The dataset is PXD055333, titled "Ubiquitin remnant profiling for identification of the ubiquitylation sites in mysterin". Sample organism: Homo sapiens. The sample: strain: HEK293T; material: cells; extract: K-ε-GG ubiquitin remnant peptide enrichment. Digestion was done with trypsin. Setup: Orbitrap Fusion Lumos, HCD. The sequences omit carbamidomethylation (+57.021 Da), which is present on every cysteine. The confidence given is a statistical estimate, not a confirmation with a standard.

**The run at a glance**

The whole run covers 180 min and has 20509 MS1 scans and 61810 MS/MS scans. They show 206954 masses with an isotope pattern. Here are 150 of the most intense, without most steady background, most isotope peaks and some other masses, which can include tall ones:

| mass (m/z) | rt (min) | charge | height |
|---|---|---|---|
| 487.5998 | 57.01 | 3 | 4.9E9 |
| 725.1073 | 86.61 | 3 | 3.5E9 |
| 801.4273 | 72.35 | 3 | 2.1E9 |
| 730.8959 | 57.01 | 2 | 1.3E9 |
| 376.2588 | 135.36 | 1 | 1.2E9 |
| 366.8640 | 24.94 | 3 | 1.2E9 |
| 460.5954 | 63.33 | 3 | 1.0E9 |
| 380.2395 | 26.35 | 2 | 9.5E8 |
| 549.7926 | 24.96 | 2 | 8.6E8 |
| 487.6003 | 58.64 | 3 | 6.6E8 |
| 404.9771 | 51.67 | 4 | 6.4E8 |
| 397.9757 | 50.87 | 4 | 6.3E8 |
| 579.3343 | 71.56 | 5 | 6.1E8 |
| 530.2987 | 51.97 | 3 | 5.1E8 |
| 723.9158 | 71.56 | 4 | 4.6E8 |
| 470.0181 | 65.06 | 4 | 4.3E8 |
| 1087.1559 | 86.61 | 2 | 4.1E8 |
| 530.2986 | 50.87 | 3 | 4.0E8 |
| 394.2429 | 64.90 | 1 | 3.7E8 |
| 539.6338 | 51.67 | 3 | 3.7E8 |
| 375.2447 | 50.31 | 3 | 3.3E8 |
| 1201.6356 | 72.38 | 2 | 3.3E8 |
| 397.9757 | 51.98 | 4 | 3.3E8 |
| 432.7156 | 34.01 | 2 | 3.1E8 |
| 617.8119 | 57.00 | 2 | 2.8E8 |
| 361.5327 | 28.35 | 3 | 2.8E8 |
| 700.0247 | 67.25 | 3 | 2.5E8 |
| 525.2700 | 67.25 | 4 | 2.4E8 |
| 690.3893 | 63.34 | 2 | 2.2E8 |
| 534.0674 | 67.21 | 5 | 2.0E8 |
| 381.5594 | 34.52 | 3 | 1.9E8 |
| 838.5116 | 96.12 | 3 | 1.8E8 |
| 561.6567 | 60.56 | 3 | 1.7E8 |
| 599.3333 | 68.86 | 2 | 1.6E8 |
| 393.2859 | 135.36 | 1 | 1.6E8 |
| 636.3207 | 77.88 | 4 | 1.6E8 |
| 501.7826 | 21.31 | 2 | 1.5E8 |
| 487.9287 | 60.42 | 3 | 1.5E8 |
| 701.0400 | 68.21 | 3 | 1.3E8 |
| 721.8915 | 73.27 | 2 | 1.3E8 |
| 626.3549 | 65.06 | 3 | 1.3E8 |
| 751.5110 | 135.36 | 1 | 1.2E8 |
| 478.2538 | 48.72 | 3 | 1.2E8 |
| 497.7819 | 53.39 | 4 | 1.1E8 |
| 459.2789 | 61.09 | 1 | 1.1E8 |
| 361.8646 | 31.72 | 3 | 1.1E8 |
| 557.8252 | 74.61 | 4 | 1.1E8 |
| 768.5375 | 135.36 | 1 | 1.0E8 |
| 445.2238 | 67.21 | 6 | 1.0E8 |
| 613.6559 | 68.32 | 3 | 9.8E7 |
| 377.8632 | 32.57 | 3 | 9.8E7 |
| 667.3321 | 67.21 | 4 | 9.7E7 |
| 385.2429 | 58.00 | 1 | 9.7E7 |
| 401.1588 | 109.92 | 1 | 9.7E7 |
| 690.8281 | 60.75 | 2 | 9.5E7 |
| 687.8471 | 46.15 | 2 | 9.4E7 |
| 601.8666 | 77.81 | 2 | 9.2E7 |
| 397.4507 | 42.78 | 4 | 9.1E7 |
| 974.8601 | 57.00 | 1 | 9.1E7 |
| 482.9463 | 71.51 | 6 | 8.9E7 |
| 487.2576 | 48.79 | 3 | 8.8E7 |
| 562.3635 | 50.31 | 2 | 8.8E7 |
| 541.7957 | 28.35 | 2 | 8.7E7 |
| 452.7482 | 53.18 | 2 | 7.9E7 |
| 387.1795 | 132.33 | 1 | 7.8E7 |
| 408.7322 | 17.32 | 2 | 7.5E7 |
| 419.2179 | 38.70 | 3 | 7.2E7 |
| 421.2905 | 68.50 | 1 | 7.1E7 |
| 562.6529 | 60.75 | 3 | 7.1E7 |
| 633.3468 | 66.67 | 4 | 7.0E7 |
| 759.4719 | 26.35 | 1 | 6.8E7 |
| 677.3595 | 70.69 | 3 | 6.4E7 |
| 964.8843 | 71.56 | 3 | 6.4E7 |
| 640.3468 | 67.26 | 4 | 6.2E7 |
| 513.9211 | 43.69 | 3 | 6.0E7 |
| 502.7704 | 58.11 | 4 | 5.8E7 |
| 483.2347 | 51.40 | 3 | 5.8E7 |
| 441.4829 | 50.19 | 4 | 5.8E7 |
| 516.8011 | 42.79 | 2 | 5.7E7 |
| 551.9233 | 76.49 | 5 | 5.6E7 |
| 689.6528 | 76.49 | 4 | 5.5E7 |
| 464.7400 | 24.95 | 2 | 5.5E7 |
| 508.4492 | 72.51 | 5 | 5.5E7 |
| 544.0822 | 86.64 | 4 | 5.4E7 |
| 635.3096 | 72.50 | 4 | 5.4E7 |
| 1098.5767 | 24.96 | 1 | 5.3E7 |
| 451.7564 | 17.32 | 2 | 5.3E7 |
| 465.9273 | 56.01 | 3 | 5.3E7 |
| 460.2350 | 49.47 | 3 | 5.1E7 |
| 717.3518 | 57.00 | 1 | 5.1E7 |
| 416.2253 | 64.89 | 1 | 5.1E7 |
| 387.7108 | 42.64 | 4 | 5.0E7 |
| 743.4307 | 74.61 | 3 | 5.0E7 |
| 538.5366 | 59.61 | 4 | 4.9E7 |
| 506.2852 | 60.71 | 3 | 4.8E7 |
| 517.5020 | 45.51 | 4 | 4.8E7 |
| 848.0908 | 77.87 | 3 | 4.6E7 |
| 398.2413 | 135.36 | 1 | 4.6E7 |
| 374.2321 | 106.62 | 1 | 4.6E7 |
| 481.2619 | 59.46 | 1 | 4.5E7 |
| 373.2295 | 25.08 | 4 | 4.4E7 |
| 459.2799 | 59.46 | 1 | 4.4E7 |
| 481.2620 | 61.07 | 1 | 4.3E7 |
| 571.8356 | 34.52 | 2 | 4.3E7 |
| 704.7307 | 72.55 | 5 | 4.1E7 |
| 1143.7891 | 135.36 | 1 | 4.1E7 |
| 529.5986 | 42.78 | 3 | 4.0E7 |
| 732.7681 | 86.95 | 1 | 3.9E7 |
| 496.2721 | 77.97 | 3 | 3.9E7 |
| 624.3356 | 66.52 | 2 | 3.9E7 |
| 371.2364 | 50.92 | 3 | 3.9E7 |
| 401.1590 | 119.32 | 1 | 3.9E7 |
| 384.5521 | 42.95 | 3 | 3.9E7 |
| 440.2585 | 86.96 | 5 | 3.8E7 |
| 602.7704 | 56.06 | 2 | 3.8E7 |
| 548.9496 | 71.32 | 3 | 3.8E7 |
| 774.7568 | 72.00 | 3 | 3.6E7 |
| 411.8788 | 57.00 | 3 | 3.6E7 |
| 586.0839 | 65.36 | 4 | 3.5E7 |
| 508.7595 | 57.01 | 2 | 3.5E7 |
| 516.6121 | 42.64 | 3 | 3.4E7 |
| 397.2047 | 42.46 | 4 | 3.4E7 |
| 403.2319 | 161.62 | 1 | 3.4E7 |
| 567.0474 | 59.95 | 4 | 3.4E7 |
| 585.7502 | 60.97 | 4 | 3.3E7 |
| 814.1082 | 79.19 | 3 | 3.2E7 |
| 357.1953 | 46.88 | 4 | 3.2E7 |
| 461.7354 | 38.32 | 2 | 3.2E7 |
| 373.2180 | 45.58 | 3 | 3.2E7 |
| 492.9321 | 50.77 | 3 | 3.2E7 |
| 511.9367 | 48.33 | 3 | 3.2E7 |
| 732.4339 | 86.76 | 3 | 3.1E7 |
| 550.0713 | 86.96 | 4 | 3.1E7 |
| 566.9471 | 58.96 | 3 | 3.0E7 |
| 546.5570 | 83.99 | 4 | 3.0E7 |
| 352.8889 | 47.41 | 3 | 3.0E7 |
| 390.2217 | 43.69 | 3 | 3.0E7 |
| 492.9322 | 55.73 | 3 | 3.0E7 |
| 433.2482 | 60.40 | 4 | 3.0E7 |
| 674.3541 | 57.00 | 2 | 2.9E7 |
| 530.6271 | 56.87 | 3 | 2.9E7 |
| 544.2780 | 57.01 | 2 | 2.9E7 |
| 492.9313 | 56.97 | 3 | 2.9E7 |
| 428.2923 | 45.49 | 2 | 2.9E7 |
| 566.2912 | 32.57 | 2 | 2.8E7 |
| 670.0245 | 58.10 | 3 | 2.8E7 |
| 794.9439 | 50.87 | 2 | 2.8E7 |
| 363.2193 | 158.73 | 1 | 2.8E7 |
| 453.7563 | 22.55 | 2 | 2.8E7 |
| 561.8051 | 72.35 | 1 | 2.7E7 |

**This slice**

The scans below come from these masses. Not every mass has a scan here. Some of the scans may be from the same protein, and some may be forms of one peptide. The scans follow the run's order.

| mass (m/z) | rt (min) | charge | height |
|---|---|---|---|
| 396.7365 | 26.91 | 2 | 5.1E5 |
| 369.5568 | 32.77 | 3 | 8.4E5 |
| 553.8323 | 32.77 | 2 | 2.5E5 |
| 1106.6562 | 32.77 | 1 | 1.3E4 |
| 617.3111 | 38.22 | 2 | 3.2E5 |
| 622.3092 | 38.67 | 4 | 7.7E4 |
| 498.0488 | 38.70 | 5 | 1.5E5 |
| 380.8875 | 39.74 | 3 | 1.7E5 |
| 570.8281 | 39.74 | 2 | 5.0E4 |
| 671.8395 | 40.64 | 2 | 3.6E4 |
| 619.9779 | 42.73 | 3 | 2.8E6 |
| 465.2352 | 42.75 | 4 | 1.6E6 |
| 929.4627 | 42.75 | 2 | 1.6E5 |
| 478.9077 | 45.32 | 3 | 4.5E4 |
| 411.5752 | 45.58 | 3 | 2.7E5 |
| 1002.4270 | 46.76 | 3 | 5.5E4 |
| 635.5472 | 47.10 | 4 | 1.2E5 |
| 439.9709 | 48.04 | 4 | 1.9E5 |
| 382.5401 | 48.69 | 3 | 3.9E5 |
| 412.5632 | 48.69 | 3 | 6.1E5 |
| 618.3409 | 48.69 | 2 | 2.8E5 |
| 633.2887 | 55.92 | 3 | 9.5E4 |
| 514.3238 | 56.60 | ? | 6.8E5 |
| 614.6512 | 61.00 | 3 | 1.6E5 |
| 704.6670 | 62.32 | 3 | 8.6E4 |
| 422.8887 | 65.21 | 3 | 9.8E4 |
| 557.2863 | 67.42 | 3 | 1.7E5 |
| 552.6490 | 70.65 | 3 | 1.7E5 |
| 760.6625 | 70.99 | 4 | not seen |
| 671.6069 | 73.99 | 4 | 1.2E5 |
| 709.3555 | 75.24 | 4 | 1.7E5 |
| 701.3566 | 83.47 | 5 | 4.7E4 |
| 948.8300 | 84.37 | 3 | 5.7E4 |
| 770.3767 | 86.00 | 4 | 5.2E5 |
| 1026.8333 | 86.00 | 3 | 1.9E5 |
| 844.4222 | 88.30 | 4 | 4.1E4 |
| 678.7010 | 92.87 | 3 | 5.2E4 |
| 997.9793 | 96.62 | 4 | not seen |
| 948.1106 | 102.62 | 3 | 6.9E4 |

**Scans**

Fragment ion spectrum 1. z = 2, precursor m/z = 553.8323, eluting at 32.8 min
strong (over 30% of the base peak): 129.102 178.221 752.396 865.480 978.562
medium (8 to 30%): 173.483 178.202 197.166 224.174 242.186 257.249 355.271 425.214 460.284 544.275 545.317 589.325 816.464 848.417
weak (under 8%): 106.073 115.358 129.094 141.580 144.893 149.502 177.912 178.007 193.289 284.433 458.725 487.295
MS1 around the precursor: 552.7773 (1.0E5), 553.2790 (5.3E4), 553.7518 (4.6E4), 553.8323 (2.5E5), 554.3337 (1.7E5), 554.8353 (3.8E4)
Ranked matches: {"KLIYEK[+114.0429]AK": "high, 85%", "KLIYEKAK[+114.0429]": "very low, 15%"}
Localization is not certain.
Interpreted peaks (best match):
mz,ion
129.102,y1-H2O
224.174,b2-H2O
242.186,b2
355.271,b3
460.284,y3
545.317,precursor-NH3 2+
589.325,y4
752.396,y5
865.480,y6
978.562,y7

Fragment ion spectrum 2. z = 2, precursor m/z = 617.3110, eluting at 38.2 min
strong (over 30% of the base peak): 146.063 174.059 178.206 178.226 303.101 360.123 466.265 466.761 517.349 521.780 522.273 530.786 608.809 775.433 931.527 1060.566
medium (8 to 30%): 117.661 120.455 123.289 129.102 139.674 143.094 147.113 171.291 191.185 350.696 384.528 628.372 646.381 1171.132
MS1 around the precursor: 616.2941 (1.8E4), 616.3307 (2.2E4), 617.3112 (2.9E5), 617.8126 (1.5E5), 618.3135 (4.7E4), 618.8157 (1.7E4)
Ranked matches: {"[+42.0106]-MEGVEEKK[+114.0429]K": "low, 55%", "[+42.0106]-MEGVEEK[+114.0429]KK": "low, 45%"}
Localization is not certain.
Interpreted peaks (best match):
mz,ion
129.102,y1-H2O
146.063,a1
147.113,y1
174.059,b1
303.101,b2
360.123,b3
466.265,y7 2+
517.349,y3
521.780,y8-H2O 2+
522.273,y8-NH3 2+
530.786,y8 2+
628.372,y4-H2O
775.433,y5
931.527,y7
1060.566,y8

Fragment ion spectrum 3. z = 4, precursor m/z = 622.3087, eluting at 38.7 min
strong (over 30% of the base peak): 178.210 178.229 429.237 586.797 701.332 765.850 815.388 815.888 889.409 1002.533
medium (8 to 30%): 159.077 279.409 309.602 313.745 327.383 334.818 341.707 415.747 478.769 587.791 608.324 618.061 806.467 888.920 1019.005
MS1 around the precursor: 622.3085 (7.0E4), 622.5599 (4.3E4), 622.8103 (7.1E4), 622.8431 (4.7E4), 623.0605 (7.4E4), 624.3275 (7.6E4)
Ranked matches: {"K[+114.0429]KTTHFVEGGDAGNREDQINR": "low, 60%", "KK[+114.0429]TTHFVEGGDAGNREDQINR": "very low, 30%"}
Localization is not certain.
Interpreted peaks (best match):
mz,ion
429.237,b6 2+
478.769,b7 2+
586.797,y10 2+
618.061,precursor-NH3 4+
701.332,y13 2+
765.850,y14 2+
815.388,y15 2+
815.888,y15 2+ isotope
888.920,y16 2+

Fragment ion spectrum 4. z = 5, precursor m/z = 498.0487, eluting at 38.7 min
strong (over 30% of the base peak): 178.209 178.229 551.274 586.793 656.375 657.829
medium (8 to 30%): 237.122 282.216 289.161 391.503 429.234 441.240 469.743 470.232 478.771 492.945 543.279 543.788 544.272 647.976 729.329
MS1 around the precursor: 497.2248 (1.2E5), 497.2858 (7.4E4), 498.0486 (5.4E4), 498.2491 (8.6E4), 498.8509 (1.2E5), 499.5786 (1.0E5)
Ranked matches: {"K[+114.0429]KTTHFVEGGDAGNREDQINR": "low, 50%", "KK[+114.0429]TTHFVEGGDAGNREDQINR": "low, 40%"}
Localization is not certain.
Interpreted peaks (best match):
mz,ion
289.161,y2
429.234,b6 2+
478.771,b7 2+
551.274,y9 2+
586.793,y10 2+
657.829,b11 2+

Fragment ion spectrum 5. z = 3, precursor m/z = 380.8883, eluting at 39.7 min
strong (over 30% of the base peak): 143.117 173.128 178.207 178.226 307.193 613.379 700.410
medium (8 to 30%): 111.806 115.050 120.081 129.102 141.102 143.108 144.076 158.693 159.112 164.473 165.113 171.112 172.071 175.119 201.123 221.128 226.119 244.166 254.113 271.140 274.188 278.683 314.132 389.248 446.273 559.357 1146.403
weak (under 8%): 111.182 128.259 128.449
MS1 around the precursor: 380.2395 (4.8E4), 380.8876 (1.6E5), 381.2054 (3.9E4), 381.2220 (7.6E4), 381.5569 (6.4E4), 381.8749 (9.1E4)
Ranked matches: {"GINGVSPK[+114.0429]VR": "very high, 99%"}
Interpreted peaks:
mz,ion
143.117,a2
171.112,b2
175.119,y1
271.140,int(NGV)
274.188,y2
307.193,y4 2+
613.379,y4
700.410,y5

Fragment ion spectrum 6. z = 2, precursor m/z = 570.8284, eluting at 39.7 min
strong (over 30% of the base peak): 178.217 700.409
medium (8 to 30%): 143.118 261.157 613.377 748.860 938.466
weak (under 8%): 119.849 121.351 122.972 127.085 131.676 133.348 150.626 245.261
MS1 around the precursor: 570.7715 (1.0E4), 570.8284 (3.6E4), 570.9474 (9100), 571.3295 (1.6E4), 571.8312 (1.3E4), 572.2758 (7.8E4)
Ranked matches: {"GINGVSPK[+114.0429]VR": "low, 60%"}
Interpreted peaks:
mz,ion
143.118,a2
613.377,y4
700.409,y5

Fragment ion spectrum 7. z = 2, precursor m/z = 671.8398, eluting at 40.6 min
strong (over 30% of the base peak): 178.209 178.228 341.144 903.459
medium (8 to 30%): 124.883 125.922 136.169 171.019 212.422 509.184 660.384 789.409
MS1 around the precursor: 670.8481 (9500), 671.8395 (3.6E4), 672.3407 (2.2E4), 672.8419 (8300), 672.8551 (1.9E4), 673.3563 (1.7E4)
Ranked matches: {"[-17.0265]-QTQVNEATK[+114.0429]AR": "high, 90%"}
Interpreted peaks:
mz,ion
341.144,b3
660.384,y5
789.409,y6
903.459,y7

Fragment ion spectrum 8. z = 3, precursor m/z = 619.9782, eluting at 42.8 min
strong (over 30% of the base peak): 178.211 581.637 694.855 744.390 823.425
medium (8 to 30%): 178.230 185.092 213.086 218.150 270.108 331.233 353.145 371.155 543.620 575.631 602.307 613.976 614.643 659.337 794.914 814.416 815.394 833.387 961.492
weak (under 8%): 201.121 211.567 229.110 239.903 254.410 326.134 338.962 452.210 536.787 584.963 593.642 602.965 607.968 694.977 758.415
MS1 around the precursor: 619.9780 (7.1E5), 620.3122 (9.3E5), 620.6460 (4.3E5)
Ranked matches: {"DPGTVANK[+114.0429]KEEEDLAK": "high, 85%", "DPGTVANKK[+114.0429]EEEDLAK": "very low, 10%"}
Localization is not certain.
Interpreted peaks (best match):
mz,ion
185.092,a2
201.121,y2-NH3
213.086,b2
218.150,y2
270.108,b3
331.233,y3
353.145,b4-H2O
371.155,b4
452.210,b5-H2O
581.637,y15 3+
613.976,precursor-H2O 3+
659.337,y10 2+
694.855,y11 2+
744.390,y12 2+
794.914,y13 2+
814.416,y14-H2O 2+
823.425,y14 2+
833.387,y7
961.492,y8

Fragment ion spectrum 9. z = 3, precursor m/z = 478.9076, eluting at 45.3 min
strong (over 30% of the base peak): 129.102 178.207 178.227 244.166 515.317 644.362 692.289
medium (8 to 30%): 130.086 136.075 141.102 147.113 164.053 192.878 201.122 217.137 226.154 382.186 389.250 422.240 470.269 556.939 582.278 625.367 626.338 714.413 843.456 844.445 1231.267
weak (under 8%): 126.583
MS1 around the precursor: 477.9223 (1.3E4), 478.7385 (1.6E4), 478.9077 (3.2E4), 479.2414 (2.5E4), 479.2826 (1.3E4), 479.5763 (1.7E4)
Ranked matches: {"MK[+114.0429]GTCVEGTIPK": "high, 90%"}
Interpreted peaks:
mz,ion
129.102,y1-H2O
130.086,y1-NH3
147.113,y1
226.154,y2-H2O
244.166,y2
515.317,y5
644.362,y6
692.289,b5

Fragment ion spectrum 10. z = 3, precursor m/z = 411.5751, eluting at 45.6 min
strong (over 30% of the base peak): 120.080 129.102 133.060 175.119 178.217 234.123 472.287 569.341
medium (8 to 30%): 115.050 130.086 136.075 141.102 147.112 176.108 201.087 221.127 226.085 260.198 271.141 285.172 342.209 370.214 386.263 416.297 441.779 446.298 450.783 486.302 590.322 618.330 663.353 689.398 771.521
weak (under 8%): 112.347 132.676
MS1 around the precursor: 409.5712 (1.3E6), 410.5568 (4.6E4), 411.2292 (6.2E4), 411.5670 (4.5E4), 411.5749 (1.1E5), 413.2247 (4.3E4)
Ranked matches: {"NFAELK[+114.0429]IKR": "moderate, 80%"}
Interpreted peaks:
mz,ion
120.080,immonium F
175.119,y1
234.123,a2
386.263,y5 2+
416.297,y3
441.779,y6-H2O 2+
450.783,y6 2+
486.302,y7 2+
771.521,y5

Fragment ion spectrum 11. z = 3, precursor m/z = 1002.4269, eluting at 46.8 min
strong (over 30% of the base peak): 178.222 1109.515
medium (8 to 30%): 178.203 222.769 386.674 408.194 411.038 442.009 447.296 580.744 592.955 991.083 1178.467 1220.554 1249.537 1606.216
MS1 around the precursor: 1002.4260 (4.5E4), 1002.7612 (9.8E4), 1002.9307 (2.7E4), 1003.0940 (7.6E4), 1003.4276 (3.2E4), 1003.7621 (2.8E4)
Ranked matches: {"SSGGK[+114.0429]GGSCSQAACSNSAQGSDESLITCK": "low, 60%"}
Interpreted peaks:
mz,ion
408.194,y3
580.744,b12-H2O 2+
1109.515,y10
1178.467,b12
1220.554,y11-NH3
1249.537,b13

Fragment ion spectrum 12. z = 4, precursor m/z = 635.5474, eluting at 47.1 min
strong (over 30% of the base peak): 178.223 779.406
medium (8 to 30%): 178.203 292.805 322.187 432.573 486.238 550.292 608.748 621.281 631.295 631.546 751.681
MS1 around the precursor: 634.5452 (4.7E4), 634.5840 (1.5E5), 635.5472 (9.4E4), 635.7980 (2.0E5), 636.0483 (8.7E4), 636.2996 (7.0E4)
Ranked matches: {"TAADKDRGEEDADGSK[+114.0429]TQDLFR": "very low, 35%", "TAADK[+114.0429]DRGEEDADGSKTQDLFR": "very low, 25%"}
Localization is not certain.
Interpreted peaks (best match):
mz,ion
322.187,y2
550.292,y4
621.281,b17 3+
631.295,precursor-NH3 4+
631.546,precursor-NH3 4+ isotope
779.406,y6

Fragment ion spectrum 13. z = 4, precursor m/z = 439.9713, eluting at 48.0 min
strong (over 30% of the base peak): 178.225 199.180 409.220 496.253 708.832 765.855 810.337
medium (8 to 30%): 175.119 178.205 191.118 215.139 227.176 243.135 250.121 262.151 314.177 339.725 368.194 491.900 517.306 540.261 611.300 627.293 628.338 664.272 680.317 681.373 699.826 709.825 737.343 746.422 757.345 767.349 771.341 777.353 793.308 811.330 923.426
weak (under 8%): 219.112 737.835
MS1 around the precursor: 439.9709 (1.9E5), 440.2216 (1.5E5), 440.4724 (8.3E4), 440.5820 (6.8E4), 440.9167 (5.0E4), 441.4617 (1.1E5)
Ranked matches: {"IINYRDDEK[+114.0429]SFSR": "very high, 99%"}
Interpreted peaks:
mz,ion
175.119,y1
199.180,a2
227.176,b2
262.151,y2
409.220,y3
496.253,y4
627.293,y9 2+
699.826,y10-H2O 2+
708.832,y10 2+
757.345,y11-NH3 2+
765.855,y11 2+

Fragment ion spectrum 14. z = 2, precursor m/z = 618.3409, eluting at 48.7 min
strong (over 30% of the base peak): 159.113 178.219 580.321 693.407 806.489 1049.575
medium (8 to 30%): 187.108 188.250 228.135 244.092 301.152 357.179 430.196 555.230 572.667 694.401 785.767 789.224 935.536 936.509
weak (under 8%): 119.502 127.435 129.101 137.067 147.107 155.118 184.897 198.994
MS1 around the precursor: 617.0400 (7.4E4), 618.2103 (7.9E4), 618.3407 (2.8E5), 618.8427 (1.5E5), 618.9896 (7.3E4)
Ranked matches: {"SVNELIYK[+114.0429]R": "very high, 99%"}
Interpreted peaks:
mz,ion
159.113,a2
187.108,b2
244.092,int(NE)
301.152,b3
357.179,int(NEL)
430.196,b4
580.321,y3
693.407,y4
806.489,y5
935.536,y6
1049.575,y7

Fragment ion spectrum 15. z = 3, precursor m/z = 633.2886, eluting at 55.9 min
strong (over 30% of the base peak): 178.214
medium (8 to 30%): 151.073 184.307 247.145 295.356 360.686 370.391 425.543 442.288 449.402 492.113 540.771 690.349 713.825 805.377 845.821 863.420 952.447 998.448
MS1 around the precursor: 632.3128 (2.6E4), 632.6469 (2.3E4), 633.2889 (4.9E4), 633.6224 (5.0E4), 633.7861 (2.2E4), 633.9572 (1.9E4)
Ranked matches: {"GDGK[+114.0429]WCKFDDDVVSR": "high, 85%"}
Interpreted peaks:
mz,ion
442.288,y4-H2O
540.771,y9 2+
690.349,y6
713.825,y11 2+
805.377,y7
863.420,y13 2+
952.447,y8

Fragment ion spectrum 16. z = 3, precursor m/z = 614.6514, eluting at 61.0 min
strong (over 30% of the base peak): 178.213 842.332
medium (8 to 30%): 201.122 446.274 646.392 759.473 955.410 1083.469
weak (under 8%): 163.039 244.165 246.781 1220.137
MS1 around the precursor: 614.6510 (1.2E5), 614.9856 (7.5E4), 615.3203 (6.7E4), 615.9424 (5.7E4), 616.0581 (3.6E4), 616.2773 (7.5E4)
Ranked matches: {"REDYYDIQLSIK[+114.0429]GK": "high, 85%"}
Interpreted peaks:
mz,ion
201.122,int(LS)
446.274,y3
646.392,y5
759.473,y6
842.332,b6
955.410,b7
1083.469,b8

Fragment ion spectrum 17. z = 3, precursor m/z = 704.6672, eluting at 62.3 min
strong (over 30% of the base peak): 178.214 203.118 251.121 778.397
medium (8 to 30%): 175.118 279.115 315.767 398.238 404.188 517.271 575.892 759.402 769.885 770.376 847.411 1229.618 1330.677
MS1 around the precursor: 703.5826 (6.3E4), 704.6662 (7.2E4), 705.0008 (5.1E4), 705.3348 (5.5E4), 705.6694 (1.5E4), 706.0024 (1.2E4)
Ranked matches: {"FMYDPQTDQNIK[+114.0429]INDR": "very high, 99%"}
Interpreted peaks:
mz,ion
175.118,y1
251.121,a2
279.115,b2
404.188,y3
517.271,y4
759.402,y5
769.885,y12-NH3 2+
778.397,y12 2+
1229.618,y9
1330.677,y10

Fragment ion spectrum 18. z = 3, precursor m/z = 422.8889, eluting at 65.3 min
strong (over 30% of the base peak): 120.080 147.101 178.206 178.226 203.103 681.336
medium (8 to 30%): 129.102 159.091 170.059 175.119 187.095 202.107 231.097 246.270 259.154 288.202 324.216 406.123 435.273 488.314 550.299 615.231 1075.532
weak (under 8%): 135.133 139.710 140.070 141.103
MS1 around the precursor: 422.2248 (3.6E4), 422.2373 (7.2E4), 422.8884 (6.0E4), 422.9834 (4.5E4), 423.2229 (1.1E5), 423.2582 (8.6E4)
Ranked matches: {"TELK[+114.0429]MDFLR": "very high, 99%"}
Interpreted peaks:
mz,ion
120.080,immonium F
175.119,y1
203.103,a2
231.097,b2
288.202,y2
435.273,y3
550.299,y4
681.336,y5

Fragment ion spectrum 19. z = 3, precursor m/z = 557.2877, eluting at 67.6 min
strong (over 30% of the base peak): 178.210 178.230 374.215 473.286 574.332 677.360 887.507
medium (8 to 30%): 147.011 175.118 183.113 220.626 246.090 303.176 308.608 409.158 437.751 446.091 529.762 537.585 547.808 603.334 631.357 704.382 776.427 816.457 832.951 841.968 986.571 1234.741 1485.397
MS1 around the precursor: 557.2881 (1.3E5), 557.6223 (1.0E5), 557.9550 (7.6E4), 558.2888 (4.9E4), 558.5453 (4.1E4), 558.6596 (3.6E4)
Ranked matches: {"MNYFQVAK[+114.0429]TVAQR": "very high, 99%"}
Interpreted peaks:
mz,ion
175.118,y1
246.090,b2
303.176,y2
374.215,y3
409.158,b3
473.286,y4
574.332,y5
631.357,y10 2+
704.382,y11-NH3 2+
816.457,y6
887.507,y7
986.571,y8

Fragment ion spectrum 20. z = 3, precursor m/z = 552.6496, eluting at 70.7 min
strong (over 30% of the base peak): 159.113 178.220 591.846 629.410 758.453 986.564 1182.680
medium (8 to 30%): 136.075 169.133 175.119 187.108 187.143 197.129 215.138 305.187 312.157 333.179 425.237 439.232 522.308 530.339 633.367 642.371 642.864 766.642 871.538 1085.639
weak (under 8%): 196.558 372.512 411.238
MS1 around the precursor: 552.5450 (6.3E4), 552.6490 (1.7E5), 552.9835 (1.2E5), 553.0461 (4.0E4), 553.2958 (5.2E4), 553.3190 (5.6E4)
Ranked matches: {"SVVSTPVDLEVK[+114.0429]LR": "very high, 99%"}
Interpreted peaks:
mz,ion
159.113,a2
169.133,int(PV-CO)
175.119,y1
187.108,b2
197.129,int(PV)
312.157,int(PVD)
425.237,int(PVDL)
530.339,y3
591.846,y9 2+
629.410,y4
633.367,y10-H2O 2+
642.371,y10 2+
758.453,y5
871.538,y6
986.564,y7
1085.639,y8
1182.680,y9

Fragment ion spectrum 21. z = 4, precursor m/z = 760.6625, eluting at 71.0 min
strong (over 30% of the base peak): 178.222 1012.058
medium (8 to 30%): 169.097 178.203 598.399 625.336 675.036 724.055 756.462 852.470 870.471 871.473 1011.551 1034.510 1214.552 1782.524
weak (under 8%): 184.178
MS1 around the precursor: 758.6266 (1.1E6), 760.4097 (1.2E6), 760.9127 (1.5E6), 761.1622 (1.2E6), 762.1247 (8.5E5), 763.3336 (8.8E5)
Ranked matches: {"NLKEQGVTFPAIGSQAAEQAK[+114.0429]ASPALVAK at M+1": "low, 60%"}
Interpreted peaks:
mz,ion
598.399,y6
756.462,y8
852.470,b8-H2O
870.471,b8
871.473,b8 isotope
1011.551,y20 2+
1012.058,y20 2+ isotope

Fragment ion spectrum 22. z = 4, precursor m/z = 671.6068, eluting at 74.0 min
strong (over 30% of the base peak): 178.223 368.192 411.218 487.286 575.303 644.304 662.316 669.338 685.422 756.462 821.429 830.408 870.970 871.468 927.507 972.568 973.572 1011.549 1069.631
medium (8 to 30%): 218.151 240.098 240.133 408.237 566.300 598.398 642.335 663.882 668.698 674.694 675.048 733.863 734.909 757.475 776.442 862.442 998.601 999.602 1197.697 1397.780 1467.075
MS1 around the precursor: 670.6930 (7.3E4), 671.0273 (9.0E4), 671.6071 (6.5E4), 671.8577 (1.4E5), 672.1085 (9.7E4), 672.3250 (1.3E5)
Ranked matches: {"EQGVTFPAIGSQAAEQAK[+114.0429]ASPALVAK": "very high, 99%"}
Interpreted peaks:
mz,ion
218.151,y2
240.098,b2-H2O
598.398,y6
644.304,b6-H2O
662.316,b6
663.882,y12 2+
674.694,y20 3+
685.422,y7
734.909,y14 2+
756.462,y8
830.408,b8
862.442,y17-NH3 2+
870.970,y17 2+
871.468,y17 2+ isotope
927.507,y18 2+
998.601,y9
999.602,y9 isotope
1011.549,y20 2+
1069.631,y10
1197.697,y11
1397.780,y13

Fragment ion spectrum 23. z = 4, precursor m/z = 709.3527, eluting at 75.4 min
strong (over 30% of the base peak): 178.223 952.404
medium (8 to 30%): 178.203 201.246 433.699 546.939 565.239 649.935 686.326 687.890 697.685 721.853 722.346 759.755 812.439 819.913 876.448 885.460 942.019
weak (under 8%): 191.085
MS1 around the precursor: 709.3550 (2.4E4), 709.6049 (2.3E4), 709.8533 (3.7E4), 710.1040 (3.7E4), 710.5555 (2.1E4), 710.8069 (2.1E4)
Ranked matches: {"VNHK[+114.0429]DPHVAMQALTLLGACVSNCGK": "low, 60%"}
Interpreted peaks:
mz,ion
565.239,y5
686.326,b11 2+
721.853,b12 2+
819.913,b14-H2O 2+
876.448,b15-H2O 2+
885.460,b15 2+
942.019,b16 2+
952.404,y9

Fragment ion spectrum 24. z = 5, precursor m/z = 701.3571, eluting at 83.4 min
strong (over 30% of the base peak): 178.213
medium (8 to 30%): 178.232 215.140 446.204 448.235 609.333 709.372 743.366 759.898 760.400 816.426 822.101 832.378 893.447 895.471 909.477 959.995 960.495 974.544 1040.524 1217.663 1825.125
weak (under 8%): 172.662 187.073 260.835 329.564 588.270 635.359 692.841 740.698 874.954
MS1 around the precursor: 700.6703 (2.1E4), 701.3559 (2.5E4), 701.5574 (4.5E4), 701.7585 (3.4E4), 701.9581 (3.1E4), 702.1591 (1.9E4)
Ranked matches: {"GETHQGIGLFPSNFVTADLTAEPEMIKTEK[+114.0429]K": "low, 50%", "GETHQGIGLFPSNFVTADLTAEPEMIK[+114.0429]TEKK": "very low, 35%", "GETHQGIGLFPSNFVTADLTAEPEMIKTEKK[+114.0429]": "very low, 5%"}
Localization is not certain.
Interpreted peaks (best match):
mz,ion
187.073,b2
215.140,int(LT)
446.204,int(FPSN)
609.333,y9 2+
709.372,y11 2+
743.366,b14 2+
759.898,y12 2+
760.400,y19 3+
816.426,y13 2+
893.447,b9
909.477,y15 2+
959.995,y16 2+
960.495,y16 2+ isotope
974.544,y7-NH3
1040.524,b10
1217.663,y9

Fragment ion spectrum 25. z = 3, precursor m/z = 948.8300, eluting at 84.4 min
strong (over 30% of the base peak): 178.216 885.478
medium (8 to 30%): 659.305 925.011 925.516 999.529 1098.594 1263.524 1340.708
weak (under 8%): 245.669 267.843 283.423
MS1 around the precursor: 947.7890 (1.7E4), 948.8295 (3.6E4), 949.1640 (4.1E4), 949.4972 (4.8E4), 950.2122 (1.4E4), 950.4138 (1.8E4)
Ranked matches: {"SSGTASSVAFTPLQGLEIVNPQAAEK[+114.0429]K": "low, 60%"}
Interpreted peaks:
mz,ion
659.305,b8-H2O
885.478,y7
925.011,y16 2+
925.516,y16 2+ isotope
999.529,y8
1098.594,y9
1340.708,y11

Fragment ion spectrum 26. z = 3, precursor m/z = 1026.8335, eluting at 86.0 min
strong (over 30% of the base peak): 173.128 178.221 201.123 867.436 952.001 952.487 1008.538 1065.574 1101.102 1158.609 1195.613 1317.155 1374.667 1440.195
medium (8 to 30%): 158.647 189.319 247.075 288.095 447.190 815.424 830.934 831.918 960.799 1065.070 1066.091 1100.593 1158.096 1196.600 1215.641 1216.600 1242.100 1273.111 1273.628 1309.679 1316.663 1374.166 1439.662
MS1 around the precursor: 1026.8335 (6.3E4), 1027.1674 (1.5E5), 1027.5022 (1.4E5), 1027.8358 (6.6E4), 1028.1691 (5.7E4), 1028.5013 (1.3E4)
Ranked matches: {"SLMDSDDDALLK[+114.0429]SQHINTLGQFWTTK": "high, 90%"}
Interpreted peaks:
mz,ion
173.128,a2
201.123,b2
447.190,b4
830.934,y14 2+
867.436,y7
952.001,y15 2+
1008.538,y16 2+
1065.070,y17 2+
1065.574,y17 2+ isotope
1100.593,y18 2+
1101.102,y18 2+ isotope
1158.096,y19 2+
1195.613,y10
1215.641,y20 2+
1316.663,y22 2+
1374.166,y23 2+
1439.662,y24 2+

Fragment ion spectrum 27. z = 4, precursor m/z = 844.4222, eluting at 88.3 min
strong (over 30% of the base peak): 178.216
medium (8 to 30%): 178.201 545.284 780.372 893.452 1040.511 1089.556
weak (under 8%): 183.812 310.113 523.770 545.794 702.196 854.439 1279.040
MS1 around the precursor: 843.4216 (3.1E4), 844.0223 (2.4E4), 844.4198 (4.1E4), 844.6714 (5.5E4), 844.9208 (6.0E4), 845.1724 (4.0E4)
Ranked matches: {"GETHQGIGLFPSNFVTADLTAEPEMIK[+114.0429]TEK": "low, 55%"}
Interpreted peaks:
mz,ion
545.284,y8 2+
780.372,b8
893.452,b9
1040.511,b10
1089.556,y8

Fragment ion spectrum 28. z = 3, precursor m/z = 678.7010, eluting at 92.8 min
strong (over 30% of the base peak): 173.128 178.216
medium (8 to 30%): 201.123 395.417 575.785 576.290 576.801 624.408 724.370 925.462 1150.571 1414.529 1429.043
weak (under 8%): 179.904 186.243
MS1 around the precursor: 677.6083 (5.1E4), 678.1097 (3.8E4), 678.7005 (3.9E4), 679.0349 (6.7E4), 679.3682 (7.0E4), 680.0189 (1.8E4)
Ranked matches: {"SILNK[+114.0429]LTPQMFQQLMK": "low, 60%"}
Interpreted peaks:
mz,ion
173.128,a2
201.123,b2
575.785,y9 2+
925.462,y7
1150.571,y9

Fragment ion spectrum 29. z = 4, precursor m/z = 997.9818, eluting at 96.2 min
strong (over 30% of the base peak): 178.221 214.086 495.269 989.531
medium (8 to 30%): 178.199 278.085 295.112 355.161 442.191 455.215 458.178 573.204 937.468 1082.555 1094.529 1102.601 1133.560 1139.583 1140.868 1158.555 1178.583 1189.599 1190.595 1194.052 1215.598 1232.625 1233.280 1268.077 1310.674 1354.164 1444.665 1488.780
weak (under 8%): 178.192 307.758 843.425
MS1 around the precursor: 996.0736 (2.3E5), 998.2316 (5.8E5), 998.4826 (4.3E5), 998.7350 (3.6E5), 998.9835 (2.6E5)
Ranked matches: {"FM[+15.9949]YDPQTDQNIK[+114.0429]INDRFEFPEQLPLDEFLQK": "low, 60%"}
Interpreted peaks:
mz,ion
295.112,b2
355.161,int(PEQ)
442.191,int(DPQT)
455.215,int(PLDE)
458.178,b3
495.269,y8 2+
573.204,b4
989.531,y8
1102.601,y9
1139.583,y27 3+
1189.599,y19 2+
1310.674,y20 2+

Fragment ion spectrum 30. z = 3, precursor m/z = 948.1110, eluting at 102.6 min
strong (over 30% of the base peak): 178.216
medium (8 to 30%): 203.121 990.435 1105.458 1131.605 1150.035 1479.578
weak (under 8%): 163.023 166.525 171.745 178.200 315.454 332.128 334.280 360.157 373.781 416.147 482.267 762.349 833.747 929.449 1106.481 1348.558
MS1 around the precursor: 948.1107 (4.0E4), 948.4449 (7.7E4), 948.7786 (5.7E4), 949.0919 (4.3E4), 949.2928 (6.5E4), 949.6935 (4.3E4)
Ranked matches: {"VMEALSLYTK[+114.0429]LMNEDPMYSMYAK": "high, 90%"}
Interpreted peaks:
mz,ion
203.121,a2
332.128,int(MEA)
360.157,b3
762.349,y6
990.435,y8
1105.458,y9
1150.035,y18 2+
1348.558,y11
1479.578,y12

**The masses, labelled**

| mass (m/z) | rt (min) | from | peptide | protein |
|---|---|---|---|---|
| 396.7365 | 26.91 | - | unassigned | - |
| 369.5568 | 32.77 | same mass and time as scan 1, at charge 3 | KLIYEK[+114.0429]AK (site uncertain) | RPL7 |
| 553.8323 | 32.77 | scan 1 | KLIYEK[+114.0429]AK (site uncertain) | RPL7 |
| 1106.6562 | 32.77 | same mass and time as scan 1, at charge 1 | KLIYEK[+114.0429]AK (site uncertain) | RPL7 |
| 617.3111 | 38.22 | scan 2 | [+42.0106]-MEGVEEKK[+114.0429]K (site uncertain) | RPL7 |
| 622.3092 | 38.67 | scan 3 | K[+114.0429]KTTHFVEGGDAGNREDQINR (site uncertain) | RPL7 |
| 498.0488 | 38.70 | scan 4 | K[+114.0429]KTTHFVEGGDAGNREDQINR (site uncertain) | RPL7 |
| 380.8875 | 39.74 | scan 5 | GINGVSPK[+114.0429]VR | RPL7 |
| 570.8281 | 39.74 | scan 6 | GINGVSPK[+114.0429]VR (uncertain) | RPL7, if the peptide is right |
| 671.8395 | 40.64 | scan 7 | [-17.0265]-QTQVNEATK[+114.0429]AR | PRPF31 |
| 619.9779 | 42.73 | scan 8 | DPGTVANK[+114.0429]KEEEDLAK (site uncertain) | STAM |
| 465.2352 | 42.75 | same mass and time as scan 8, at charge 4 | DPGTVANK[+114.0429]KEEEDLAK (site uncertain) | STAM |
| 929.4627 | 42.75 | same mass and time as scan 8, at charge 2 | DPGTVANK[+114.0429]KEEEDLAK (site uncertain) | STAM |
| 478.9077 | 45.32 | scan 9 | MK[+114.0429]GTCVEGTIPK | USP7 |
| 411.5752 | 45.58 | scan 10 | NFAELK[+114.0429]IKR (uncertain) | RPL7, if the peptide is right |
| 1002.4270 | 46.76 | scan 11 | SSGGK[+114.0429]GGSCSQAACSNSAQGSDESLITCK (uncertain) | HLA-C, if the peptide is right |
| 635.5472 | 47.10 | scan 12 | TAADKDRGEEDADGSK[+114.0429]TQDLFR (only a guess) | EIF4G1, if the peptide is right |
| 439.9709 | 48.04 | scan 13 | IINYRDDEK[+114.0429]SFSR | USP7 |
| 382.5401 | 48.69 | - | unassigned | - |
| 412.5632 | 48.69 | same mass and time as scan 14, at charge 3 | SVNELIYK[+114.0429]R | RPL7 |
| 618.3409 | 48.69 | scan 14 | SVNELIYK[+114.0429]R | RPL7 |
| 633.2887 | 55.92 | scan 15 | GDGK[+114.0429]WCKFDDDVVSR | USP7 |
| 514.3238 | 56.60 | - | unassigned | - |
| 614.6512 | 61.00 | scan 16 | REDYYDIQLSIK[+114.0429]GK | USP7 |
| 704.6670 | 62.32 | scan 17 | FMYDPQTDQNIK[+114.0429]INDR | USP7 |
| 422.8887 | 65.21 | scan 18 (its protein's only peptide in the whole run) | TELK[+114.0429]MDFLR | DACH1 (rests on one peptide) |
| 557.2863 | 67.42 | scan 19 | MNYFQVAK[+114.0429]TVAQR | USP7 |
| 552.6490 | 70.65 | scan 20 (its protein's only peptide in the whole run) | SVVSTPVDLEVK[+114.0429]LR | SCAP (rests on one peptide) |
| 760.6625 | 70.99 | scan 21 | NLKEQGVTFPAIGSQAAEQAK[+114.0429]ASPALVAK at M+1 (uncertain) | STAM, if the peptide is right |
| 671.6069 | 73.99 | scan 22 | EQGVTFPAIGSQAAEQAK[+114.0429]ASPALVAK | STAM |
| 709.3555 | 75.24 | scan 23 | VNHK[+114.0429]DPHVAMQALTLLGACVSNCGK (uncertain) | STAM, if the peptide is right |
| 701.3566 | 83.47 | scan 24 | GETHQGIGLFPSNFVTADLTAEPEMIKTEK[+114.0429]K (site uncertain) | STAM |
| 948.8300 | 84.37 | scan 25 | SSGTASSVAFTPLQGLEIVNPQAAEK[+114.0429]K (uncertain) | PRPF31, if the peptide is right |
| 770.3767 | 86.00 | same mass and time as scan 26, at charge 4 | SLMDSDDDALLK[+114.0429]SQHINTLGQFWTTK | DHRS3 |
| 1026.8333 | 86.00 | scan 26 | SLMDSDDDALLK[+114.0429]SQHINTLGQFWTTK | DHRS3 |
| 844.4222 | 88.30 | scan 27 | GETHQGIGLFPSNFVTADLTAEPEMIK[+114.0429]TEK (uncertain) | STAM, if the peptide is right |
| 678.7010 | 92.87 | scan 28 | SILNK[+114.0429]LTPQMFQQLMK (uncertain) | EIF4G1, if the peptide is right |
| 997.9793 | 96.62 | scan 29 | FM[+15.9949]YDPQTDQNIK[+114.0429]INDRFEFPEQLPLDEFLQK (uncertain) | USP7, if the peptide is right |
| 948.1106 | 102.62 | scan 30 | VMEALSLYTK[+114.0429]LMNEDPMYSMYAK | STAM |

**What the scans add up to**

- Scans 1, 2, 3, 4, 5 and 14: 5 peptides of Large ribosomal subunit protein uL30 (RPL7, P18124). These scans cover residues 1-9, 48-55, 97-106, 149-157 and 222-242 of its 248 residues. Scans 6 and 10 may belong here too.
- Scans 8, 22, 24 and 30: 4 peptides of Signal transducing adapter molecule 1 (STAM, Q92783). These scans cover residues 137-178, 250-280 and 364-386 of its 540 residues. Scans 21, 23 and 27 may belong here too.
- Scans 9, 13, 15, 16, 17 and 19: 6 peptides of Ubiquitin carboxyl-terminal hydrolase 7 (USP7, Q93009). These scans cover residues 140-152, 311-322, 344-357, 409-424, 473-487 and 817-829 of its 1102 residues. Scan 29 may belong here too.